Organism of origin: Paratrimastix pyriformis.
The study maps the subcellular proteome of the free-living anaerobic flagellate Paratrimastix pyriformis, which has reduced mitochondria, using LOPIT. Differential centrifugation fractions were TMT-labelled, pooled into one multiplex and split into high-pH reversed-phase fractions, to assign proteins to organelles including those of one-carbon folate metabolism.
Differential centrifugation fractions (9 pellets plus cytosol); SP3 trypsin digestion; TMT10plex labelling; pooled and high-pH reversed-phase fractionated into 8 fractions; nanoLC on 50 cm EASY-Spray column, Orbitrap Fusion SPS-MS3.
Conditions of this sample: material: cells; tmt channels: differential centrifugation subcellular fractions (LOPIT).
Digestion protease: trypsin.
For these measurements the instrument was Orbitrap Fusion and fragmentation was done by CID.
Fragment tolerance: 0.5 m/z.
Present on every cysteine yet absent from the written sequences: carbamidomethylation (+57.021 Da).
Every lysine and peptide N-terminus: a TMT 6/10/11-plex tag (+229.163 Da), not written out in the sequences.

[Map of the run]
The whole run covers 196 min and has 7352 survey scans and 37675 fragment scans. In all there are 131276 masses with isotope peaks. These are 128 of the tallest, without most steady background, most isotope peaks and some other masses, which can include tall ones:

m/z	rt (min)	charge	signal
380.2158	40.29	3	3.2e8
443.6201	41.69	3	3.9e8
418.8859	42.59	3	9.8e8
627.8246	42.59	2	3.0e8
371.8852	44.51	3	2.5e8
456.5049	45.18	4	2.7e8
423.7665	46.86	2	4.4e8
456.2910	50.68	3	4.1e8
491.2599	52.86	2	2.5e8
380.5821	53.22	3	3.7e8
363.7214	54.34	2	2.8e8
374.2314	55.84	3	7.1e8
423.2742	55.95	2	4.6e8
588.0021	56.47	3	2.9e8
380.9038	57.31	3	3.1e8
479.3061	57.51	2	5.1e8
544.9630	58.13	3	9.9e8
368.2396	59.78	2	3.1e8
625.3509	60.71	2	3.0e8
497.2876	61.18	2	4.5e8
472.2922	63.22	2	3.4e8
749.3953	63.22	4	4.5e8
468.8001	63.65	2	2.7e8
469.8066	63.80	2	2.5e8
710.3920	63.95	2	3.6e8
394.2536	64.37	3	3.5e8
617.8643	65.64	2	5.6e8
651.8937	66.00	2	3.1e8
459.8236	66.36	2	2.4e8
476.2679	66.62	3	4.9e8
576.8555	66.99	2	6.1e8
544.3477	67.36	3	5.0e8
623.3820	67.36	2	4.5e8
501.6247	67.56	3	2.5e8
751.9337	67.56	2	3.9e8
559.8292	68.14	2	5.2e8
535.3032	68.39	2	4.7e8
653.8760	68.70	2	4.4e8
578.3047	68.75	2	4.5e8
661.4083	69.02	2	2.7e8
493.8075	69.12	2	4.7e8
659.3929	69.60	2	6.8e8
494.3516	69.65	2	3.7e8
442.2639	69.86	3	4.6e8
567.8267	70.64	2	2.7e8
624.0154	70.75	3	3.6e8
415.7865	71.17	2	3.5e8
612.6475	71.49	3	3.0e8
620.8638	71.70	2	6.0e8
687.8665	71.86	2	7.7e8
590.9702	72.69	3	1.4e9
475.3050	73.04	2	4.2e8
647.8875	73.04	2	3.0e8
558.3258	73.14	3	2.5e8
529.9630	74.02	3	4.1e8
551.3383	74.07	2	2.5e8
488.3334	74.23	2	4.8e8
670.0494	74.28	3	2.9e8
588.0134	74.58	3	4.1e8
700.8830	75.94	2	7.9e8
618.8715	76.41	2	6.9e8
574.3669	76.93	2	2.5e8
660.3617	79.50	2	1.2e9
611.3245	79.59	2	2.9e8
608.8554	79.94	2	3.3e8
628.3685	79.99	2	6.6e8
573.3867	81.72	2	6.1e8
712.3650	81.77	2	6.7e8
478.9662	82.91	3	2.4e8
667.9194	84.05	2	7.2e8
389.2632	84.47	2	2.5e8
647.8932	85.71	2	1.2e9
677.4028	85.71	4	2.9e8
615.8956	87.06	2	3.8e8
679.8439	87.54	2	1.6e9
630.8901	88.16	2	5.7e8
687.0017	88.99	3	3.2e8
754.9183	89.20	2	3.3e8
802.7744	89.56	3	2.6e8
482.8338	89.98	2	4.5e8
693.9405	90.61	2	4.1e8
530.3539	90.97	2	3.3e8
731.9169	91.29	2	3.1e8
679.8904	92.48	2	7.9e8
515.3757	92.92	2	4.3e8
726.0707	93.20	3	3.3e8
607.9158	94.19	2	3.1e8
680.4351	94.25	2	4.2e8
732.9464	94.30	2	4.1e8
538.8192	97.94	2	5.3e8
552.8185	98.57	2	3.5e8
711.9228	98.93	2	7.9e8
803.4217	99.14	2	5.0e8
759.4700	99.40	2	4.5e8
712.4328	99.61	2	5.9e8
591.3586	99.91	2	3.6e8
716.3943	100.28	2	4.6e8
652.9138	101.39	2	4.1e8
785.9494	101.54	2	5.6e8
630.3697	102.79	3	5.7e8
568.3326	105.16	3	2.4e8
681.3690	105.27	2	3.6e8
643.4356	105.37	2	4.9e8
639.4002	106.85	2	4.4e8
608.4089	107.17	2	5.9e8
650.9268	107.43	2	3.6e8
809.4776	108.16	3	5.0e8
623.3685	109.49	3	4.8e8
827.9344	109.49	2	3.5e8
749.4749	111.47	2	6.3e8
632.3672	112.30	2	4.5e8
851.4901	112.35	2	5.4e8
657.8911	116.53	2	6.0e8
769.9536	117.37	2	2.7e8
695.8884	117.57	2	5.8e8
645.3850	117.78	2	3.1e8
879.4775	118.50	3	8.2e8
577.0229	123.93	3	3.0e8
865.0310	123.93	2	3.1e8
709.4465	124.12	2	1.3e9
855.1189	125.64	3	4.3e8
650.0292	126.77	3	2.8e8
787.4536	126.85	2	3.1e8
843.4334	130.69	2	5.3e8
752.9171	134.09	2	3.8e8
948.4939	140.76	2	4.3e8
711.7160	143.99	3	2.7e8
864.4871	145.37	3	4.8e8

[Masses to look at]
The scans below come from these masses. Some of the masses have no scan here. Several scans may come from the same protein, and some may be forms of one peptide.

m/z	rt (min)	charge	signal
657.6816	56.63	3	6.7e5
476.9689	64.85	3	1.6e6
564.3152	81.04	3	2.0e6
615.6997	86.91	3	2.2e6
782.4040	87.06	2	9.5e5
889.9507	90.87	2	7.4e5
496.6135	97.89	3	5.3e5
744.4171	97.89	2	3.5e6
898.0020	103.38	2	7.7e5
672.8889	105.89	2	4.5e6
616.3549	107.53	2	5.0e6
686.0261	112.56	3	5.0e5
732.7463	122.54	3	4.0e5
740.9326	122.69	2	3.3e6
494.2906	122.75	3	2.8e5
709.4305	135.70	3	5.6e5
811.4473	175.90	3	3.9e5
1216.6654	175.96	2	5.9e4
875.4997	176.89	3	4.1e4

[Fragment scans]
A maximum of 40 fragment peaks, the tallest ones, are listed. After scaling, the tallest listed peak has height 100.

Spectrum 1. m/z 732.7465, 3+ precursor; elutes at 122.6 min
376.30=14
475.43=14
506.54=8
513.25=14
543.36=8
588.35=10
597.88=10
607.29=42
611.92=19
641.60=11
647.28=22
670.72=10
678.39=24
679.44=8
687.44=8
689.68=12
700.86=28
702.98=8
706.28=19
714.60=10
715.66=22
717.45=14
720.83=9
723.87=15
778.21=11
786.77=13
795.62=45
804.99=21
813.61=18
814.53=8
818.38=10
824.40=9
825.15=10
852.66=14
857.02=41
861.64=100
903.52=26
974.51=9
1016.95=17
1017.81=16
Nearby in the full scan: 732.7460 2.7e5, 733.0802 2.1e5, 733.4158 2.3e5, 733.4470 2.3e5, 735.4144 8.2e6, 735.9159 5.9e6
Peak assignments: 376.30 = y1, 475.43 = y2, 543.36 = b8 2+, 588.35 = y3, 607.29 = b3, 611.92 = b9 2+, 641.60 = y9 2+, 647.28 = b10 2+, 717.45 = y4, 795.62 = y12 2+, 804.99 = b12 2+, 818.38 = b5, 861.64 = b13 2+, 903.52 = y5, 974.51 = y6
Interpretation: YVDPNPLGHAWEIVK
Confidence: 99%

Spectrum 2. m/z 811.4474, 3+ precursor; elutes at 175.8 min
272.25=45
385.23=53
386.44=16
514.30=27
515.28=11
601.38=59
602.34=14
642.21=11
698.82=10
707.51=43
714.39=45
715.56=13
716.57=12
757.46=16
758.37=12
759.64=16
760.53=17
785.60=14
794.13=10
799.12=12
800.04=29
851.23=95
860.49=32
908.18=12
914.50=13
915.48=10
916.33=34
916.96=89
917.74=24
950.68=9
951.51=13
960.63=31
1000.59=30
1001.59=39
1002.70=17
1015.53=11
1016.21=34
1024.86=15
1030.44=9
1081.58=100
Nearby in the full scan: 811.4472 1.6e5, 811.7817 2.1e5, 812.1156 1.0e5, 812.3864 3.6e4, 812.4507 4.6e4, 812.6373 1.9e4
Peak assignments: 272.25 = y2, 385.23 = y3, 514.30 = y4, 515.28 = y4 isotope, 601.38 = y5, 602.34 = y5 isotope, 707.51 = b12-H2O 2+, 714.39 = y6, 715.56 = y6 isotope, 757.46 = b4, 851.23 = b15-H2O 2+, 914.50 = y8, 916.96 = b16 2+, 1000.59 = b7, 1001.59 = y9, 1002.70 = y9 isotope, 1015.53 = b18-H2O 2+, 1024.86 = b18 2+, 1081.58 = b19 2+
Interpretation: IWDISGVSGSSLSSLISELPR
Confidence: 90%

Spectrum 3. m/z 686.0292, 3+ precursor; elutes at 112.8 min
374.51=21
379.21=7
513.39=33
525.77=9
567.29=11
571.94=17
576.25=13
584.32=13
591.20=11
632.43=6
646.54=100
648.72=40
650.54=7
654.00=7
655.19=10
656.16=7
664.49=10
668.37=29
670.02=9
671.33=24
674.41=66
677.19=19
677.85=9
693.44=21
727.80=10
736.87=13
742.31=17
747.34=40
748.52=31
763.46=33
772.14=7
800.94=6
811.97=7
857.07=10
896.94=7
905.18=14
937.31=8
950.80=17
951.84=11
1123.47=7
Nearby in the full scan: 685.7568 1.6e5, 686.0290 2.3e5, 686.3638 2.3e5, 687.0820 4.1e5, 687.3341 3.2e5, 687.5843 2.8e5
Peak assignments: 513.39 = y5, 525.77 = b7 2+, 567.29 = y6-NH3 or b8-H2O 2+, 576.25 = b8 2+, 584.32 = y6, 648.72 = b9-H2O 2+, 671.33 = y7, 693.44 = b10 2+, 727.80 = b11-H2O 2+, 736.87 = b11 2+, 742.31 = y8, 763.46 = b12-H2O 2+, 811.97 = b13-H2O 2+, 937.31 = b6
Interpretation: LYEACALTYASAPAAVR
Confidence: 90%

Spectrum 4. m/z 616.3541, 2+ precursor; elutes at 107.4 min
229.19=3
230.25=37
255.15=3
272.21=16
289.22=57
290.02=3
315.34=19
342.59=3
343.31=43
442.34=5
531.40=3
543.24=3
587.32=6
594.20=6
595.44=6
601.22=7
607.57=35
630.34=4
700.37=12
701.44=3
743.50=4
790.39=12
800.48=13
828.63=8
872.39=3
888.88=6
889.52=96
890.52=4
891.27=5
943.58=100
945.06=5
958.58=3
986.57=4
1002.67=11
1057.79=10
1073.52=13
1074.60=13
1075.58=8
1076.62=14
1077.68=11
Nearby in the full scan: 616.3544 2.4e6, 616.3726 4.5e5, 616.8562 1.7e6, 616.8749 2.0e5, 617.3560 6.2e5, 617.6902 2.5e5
Peak assignments: 272.21 = y2-NH3, 289.22 = y2, 315.34 = a1, 343.31 = b1, 587.32 = b3, 607.57 = p-H2O 2+, 700.37 = b4, 701.44 = b4 isotope, 800.48 = a5, 828.63 = b5, 872.39 = y7-NH3, 889.52 = y7, 890.52 = y7 isotope, 943.58 = b6, 1057.79 = b7
Interpretation: LPFLQDNR
Confidence: 99%

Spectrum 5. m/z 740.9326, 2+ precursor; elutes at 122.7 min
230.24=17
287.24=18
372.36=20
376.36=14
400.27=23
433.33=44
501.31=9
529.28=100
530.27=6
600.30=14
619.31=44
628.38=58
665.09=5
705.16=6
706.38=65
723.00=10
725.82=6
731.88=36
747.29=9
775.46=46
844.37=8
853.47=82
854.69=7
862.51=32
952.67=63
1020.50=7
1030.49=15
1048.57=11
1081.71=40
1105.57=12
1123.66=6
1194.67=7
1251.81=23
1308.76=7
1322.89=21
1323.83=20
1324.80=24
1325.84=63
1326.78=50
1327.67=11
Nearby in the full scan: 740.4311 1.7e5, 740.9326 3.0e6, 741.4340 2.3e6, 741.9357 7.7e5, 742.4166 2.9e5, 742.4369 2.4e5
Peak assignments: 287.24 = b1, 372.36 = a2, 376.36 = y1, 400.27 = b2, 433.33 = y2, 501.31 = a3, 529.28 = b3, 530.27 = b3 isotope, 600.30 = a4, 619.31 = y3, 628.38 = b4, 706.38 = y4, 731.88 = p-H2O 2+, 775.46 = b5, 844.37 = b6-H2O, 853.47 = y5, 862.51 = b6, 952.67 = y6, 1020.50 = a7, 1030.49 = b7-H2O, 1048.57 = b7, 1081.71 = y7, 1105.57 = b8, 1194.67 = y8
Interpretation: GIEVFSWGK
Confidence: 99%

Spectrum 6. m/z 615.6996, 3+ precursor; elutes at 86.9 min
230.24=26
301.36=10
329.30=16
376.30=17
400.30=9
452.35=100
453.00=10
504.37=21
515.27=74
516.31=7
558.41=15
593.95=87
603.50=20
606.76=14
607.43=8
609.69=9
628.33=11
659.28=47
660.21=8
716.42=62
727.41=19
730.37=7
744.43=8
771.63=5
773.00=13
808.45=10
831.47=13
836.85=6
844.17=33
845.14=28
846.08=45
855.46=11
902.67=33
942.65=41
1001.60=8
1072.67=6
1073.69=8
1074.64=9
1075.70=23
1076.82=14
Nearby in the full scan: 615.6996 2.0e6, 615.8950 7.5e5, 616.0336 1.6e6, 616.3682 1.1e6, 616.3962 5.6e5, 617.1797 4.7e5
Peak assignments: 301.36 = b1, 376.30 = y1, 452.35 = y4 2+, 558.41 = y6 2+, 593.95 = y7 2+, 659.28 = b4, 660.21 = b4 isotope, 730.37 = b5, 744.43 = y9 2+, 773.00 = y10 2+, 942.65 = b7
Interpretation: AGWDAPDLGKK
Confidence: 99%

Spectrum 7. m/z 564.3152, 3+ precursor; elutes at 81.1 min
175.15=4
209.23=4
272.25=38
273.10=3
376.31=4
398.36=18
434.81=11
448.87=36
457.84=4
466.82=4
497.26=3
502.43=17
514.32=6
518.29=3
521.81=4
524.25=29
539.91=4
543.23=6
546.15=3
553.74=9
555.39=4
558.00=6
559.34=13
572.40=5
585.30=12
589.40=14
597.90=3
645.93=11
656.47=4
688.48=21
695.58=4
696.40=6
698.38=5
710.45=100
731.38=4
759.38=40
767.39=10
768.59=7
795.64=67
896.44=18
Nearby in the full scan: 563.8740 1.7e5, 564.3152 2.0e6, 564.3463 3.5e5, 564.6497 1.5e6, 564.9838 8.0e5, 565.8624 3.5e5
Peak assignments: 175.15 = y1, 272.25 = y2, 398.36 = y7 2+, 448.87 = b6 2+, 457.84 = y8-H2O 2+, 466.82 = y8 2+, 502.43 = y9 2+, 514.32 = y4, 553.74 = b8 2+, 559.34 = b3, 585.30 = y5, 589.40 = b9 2+, 645.93 = b10 2+, 688.48 = b4, 698.38 = y6, 710.45 = b11 2+, 731.38 = a5, 759.38 = b5, 795.64 = y7, 896.44 = b6
Interpretation: TIDEAHPLALEPR
Confidence: 99%

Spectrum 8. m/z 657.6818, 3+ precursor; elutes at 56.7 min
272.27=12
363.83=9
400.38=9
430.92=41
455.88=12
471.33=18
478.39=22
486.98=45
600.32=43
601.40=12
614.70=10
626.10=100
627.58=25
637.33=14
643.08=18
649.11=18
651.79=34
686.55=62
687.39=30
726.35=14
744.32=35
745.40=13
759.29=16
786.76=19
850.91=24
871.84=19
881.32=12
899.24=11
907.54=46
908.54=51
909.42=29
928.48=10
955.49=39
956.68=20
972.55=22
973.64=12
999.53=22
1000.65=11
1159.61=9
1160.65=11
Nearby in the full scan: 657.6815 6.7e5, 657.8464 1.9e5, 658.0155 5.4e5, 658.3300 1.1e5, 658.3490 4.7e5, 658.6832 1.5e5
Peak assignments: 272.27 = y2, 400.38 = b2, 455.88 = b8-H2O 2+, 471.33 = b3, 486.98 = y8 2+, 600.32 = b4, 601.40 = b4 isotope, 614.70 = y11 2+, 643.08 = y12 2+, 651.79 = p-H2O 3+, 686.55 = y13 2+, 726.35 = b6-H2O, 744.32 = b6, 745.40 = b6 isotope, 759.29 = y6-NH3, 786.76 = y15 2+, 850.91 = b15 2+, 899.24 = b16 2+, 928.48 = b8, 972.55 = y8, 973.64 = y8 isotope, 999.53 = b9, 1000.65 = b9 isotope
Interpretation: GLAESGPSAPVSCTRPR
Confidence: 99%

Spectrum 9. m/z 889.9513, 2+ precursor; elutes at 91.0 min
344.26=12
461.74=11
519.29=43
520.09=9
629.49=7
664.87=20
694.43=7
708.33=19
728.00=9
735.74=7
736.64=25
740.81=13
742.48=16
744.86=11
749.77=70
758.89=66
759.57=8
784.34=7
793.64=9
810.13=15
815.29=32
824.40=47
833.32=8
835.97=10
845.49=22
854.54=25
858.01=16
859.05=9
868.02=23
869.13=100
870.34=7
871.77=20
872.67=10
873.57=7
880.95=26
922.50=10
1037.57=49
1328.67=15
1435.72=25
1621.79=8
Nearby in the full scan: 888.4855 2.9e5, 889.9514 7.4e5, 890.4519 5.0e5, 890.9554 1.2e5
Peak assignments: 344.26 = b1, 519.29 = b7 2+, 629.49 = b9 2+, 664.87 = b10 2+, 694.43 = b4, 708.33 = b11 2+, 742.48 = y7, 758.89 = b12 2+, 793.64 = b5, 824.40 = b13 2+, 880.95 = p-H2O 2+, 922.50 = b6, 1037.57 = b7, 1328.67 = b10, 1435.72 = y13
Interpretation: NPRPVEDYGASTML
Confidence: 99%

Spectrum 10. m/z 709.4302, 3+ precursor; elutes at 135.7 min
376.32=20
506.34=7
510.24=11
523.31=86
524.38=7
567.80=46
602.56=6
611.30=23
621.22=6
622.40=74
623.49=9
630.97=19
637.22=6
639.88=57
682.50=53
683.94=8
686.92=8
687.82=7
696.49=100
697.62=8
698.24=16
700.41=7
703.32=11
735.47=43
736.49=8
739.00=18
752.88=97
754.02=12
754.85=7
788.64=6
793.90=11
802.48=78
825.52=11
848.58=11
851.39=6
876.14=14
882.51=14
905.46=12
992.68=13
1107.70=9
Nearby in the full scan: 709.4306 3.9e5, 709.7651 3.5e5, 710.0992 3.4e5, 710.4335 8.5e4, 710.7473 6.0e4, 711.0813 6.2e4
Peak assignments: 376.32 = y1, 506.34 = y2-NH3, 510.24 = b8 2+, 523.31 = y2, 524.38 = y2 isotope, 567.80 = b9 2+, 602.56 = b10-H2O 2+, 611.30 = b10 2+, 622.40 = y3, 623.49 = y3 isotope, 630.97 = b11-H2O 2+, 639.88 = b11 2+, 686.92 = y11 2+, 696.49 = b12 2+, 735.47 = y4, 752.88 = b13 2+, 793.90 = b14-NH3 2+ or b14-H2O 2+, 802.48 = b14 2+, 825.52 = b6, 848.58 = y5, 876.14 = b15 2+, 882.51 = b7, 905.46 = y6, 992.68 = y7, 1107.70 = y8
Interpretation: LNLLAAGHDSGLLVFK
Confidence: 99%

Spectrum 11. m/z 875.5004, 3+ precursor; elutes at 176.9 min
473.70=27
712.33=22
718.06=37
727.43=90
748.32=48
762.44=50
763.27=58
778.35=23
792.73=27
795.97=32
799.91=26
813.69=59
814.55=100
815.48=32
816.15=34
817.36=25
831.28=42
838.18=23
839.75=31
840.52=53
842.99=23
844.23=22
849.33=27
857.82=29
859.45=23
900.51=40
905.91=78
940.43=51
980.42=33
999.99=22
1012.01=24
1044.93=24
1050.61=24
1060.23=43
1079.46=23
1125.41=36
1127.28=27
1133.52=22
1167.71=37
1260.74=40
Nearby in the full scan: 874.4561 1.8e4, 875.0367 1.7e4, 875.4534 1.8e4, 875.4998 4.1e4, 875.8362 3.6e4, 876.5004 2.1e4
Peak assignments: 778.35 = y14 2+, 792.73 = b13 2+, 814.55 = y7 or b5, 849.33 = b14 2+, 905.91 = y17 2+ or b15 2+, 1133.52 = y21 2+ or b19 2+
Interpretation: EEVARAALEAANEILRLADALR isolated at M+1
Confidence: 20%
Competing matches: APRFLTPIFLPELSNSPPSRR, probability 20%; something else, probability 60%
The evidence is split between these peptides.

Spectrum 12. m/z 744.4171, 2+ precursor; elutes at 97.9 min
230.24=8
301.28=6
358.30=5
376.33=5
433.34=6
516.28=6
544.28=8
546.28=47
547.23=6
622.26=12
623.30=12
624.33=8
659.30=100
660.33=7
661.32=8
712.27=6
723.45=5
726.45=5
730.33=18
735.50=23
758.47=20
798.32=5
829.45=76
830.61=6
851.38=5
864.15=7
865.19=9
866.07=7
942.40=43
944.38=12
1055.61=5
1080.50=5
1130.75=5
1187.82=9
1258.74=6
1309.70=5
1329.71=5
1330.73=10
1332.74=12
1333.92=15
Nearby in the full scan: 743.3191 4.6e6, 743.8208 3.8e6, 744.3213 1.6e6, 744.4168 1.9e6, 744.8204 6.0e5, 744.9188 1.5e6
Relative to scan 6, this peptide measures about 357.26 Da lighter. Recurring here: scan 6's b1, b4, b5, b7 and y1.
Peak assignments: 301.28 = b1, 376.33 = y1, 433.34 = y2, 516.28 = a3, 544.28 = b3, 546.28 = y3, 547.23 = y3 isotope, 659.30 = b4, 660.33 = b4 isotope, 661.32 = y4, 712.27 = b5-H2O, 730.33 = b5, 735.50 = p-H2O 2+, 758.47 = y5, 829.45 = y6, 830.61 = y6 isotope, 942.40 = b7, 944.38 = y7, 1055.61 = b8
Interpretation: AGWDAPDLGK
Confidence: 99%

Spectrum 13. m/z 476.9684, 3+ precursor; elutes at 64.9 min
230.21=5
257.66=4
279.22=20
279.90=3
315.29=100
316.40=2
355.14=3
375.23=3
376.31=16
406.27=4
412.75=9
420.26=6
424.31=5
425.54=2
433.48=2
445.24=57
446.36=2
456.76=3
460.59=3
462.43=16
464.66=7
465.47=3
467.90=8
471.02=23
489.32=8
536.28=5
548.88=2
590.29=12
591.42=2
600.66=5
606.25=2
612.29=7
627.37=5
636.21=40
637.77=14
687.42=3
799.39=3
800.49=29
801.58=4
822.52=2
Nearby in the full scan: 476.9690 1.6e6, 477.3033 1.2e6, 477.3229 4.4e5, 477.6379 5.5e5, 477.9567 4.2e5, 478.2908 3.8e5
Peak assignments: 315.29 = b3 2+, 376.31 = y1, 420.26 = b5 2+, 489.32 = y2, 536.28 = y7 2+, 590.29 = y3, 591.42 = y3 isotope, 612.29 = b3-NH3, 800.49 = y5, 801.58 = y5 isotope
Interpretation: QRDPLTLK
Confidence: 99%

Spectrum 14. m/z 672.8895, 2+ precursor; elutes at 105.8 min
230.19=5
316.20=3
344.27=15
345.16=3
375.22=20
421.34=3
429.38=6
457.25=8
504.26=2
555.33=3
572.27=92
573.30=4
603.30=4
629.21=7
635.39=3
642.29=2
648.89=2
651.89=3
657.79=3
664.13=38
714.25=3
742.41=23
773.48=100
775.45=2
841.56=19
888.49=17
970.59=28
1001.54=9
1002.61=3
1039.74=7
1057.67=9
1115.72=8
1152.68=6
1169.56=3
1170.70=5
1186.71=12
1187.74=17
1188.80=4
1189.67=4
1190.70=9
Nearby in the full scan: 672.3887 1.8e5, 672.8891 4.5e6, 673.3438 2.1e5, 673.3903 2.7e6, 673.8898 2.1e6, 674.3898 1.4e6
Peak assignments: 316.20 = a1, 344.27 = b1, 375.22 = y3, 429.38 = a2, 457.25 = b2, 504.26 = y4, 555.33 = b3-NH3, 572.27 = b3, 573.30 = b3 isotope, 603.30 = y5, 629.21 = b4, 664.13 = p-H2O 2+, 742.41 = b5, 773.48 = y7, 841.56 = b6, 888.49 = y8, 970.59 = b7, 1001.54 = y9, 1002.61 = y9 isotope, 1057.67 = b8, 1152.68 = b9-H2O, 1170.70 = b9
Interpretation: NIDGLVESIR
Confidence: 99%

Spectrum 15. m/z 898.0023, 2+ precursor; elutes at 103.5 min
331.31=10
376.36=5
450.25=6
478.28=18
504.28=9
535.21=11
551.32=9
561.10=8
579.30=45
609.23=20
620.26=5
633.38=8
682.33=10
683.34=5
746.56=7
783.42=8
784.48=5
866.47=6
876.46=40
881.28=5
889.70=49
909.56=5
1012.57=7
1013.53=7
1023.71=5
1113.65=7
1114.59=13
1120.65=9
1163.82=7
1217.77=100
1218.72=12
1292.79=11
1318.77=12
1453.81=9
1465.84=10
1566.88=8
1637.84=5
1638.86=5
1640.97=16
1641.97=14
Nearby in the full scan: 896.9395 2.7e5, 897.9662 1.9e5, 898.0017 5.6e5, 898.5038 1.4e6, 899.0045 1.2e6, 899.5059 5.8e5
Peak assignments: 478.28 = a2, 579.30 = y10-H2O 2+, 620.26 = b3, 682.33 = y6, 683.34 = y6 isotope, 783.42 = b4 or y7, 866.47 = b5-H2O, 1113.65 = b7
Interpretation: LYNYTQTPPTLVR
Confidence: 90%

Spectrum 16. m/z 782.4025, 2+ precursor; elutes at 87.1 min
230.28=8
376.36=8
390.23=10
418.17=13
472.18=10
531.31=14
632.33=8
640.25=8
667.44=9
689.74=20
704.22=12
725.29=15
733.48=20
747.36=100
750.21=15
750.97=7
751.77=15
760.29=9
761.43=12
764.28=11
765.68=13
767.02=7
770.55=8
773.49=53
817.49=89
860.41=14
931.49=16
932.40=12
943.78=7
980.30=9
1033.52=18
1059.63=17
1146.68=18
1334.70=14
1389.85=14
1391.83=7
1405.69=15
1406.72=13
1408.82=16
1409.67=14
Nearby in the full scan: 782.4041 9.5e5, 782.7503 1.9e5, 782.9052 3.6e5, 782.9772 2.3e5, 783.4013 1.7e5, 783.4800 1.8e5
Peak assignments: 390.23 = a2, 418.17 = y3 or b2, 531.31 = b3, 632.33 = b4, 704.22 = y6, 747.36 = b5, 773.49 = p-H2O 2+, 817.49 = y7, 860.41 = b6, 931.49 = b7, 932.40 = y8, 1033.52 = y9, 1059.63 = b8, 1146.68 = b9 or y10
Interpretation: GMLTDLAQSNER
Confidence: 99%

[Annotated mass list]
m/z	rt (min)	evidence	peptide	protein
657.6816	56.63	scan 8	GLAESGPSAPVSCTRPR	E3 ubiquitin-protein ligase HECTD1 (A0ABQ8UEZ9)
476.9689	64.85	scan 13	QRDPLTLK	Transmembrane protein 231 (A0ABQ8UVF8)
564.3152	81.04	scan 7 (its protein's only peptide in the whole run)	TIDEAHPLALEPR	GPI mannosyltransferase I (A0ABQ8UMK2) (rests on one peptide)
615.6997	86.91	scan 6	AGWDAPDLGKK	Translation machinery-associated protein 16 (A0ABQ8URM7)
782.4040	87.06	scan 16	GMLTDLAQSNER	E3 ubiquitin-protein ligase HECTD1 (A0ABQ8UEZ9)
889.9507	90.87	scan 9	NPRPVEDYGASTML	Proteasome activator protein (A0ABQ8UU96)
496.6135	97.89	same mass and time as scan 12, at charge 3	AGWDAPDLGK	Translation machinery-associated protein 16 (A0ABQ8URM7)
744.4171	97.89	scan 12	AGWDAPDLGK	Translation machinery-associated protein 16 (A0ABQ8URM7)
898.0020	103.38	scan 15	LYNYTQTPPTLVR	Coatomer subunit delta (CopD) (A0ABQ8UIF6)
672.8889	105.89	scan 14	NIDGLVESIR	Transmembrane protein 231 (A0ABQ8UVF8)
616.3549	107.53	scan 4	LPFLQDNR	Proteasome activator protein (A0ABQ8UU96)
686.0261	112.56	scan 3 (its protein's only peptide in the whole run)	LYEACALTYASAPAAVR	Mon2 C-terminal domain-containing protein (A0ABQ8UMP9) (rests on one peptide)
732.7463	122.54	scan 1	YVDPNPLGHAWEIVK	Translation machinery-associated protein 16 (A0ABQ8URM7)
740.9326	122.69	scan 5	GIEVFSWGK	Coatomer subunit delta (CopD) (A0ABQ8UIF6)
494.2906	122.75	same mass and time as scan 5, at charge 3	GIEVFSWGK	Coatomer subunit delta (CopD) (A0ABQ8UIF6)
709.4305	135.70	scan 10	LNLLAAGHDSGLLVFK	Coatomer subunit alpha (CopA) (A0ABQ8UL54)
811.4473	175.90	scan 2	IWDISGVSGSSLSSLISELPR	Coatomer subunit alpha (CopA) (A0ABQ8UL54)
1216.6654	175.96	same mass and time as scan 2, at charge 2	IWDISGVSGSSLSSLISELPR	Coatomer subunit alpha (CopA) (A0ABQ8UL54)
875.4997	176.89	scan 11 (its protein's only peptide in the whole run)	EEVARAALEAANEILRLADALR isolated at M+1 (only a guess)	Mon2 C-terminal domain-containing protein (A0ABQ8UMP9), if the peptide is right (rests on one peptide)

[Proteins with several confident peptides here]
- Scans 1, 6 and 12: 3 peptides of Translation machinery-associated protein 16 (PAPYR_2079, A0ABQ8URM7). These scans cover residues 116-126 and 150-164 of its 202 residues.
- Scans 2 and 10: 2 peptides of Coatomer subunit alpha (CopA) (PAPYR_4014, A0ABQ8UL54). These scans cover residues 173-193 and 308-323 of its 1286 residues.
- Scans 4 and 9: 2 peptides of Proteasome activator protein (PAPYR_2573, A0ABQ8UU96). These scans cover residues 179-186 and 227-240 of its 240 residues.
- Scans 5 and 15: 2 peptides of Coatomer subunit delta (CopD) (PAPYR_8079, A0ABQ8UIF6). These scans cover residues 123-135 and 295-303 of its 507 residues.
- Scans 8 and 16: 2 peptides of E3 ubiquitin-protein ligase HECTD1 (PAPYR_6652, A0ABQ8UEZ9). These scans cover residues 180-191 and 337-353 of its 539 residues.
- Scans 13 and 14: 2 peptides of Transmembrane protein 231 (PAPYR_1849, A0ABQ8UVF8). These scans cover residues 105-114 and 175-182 of its 321 residues.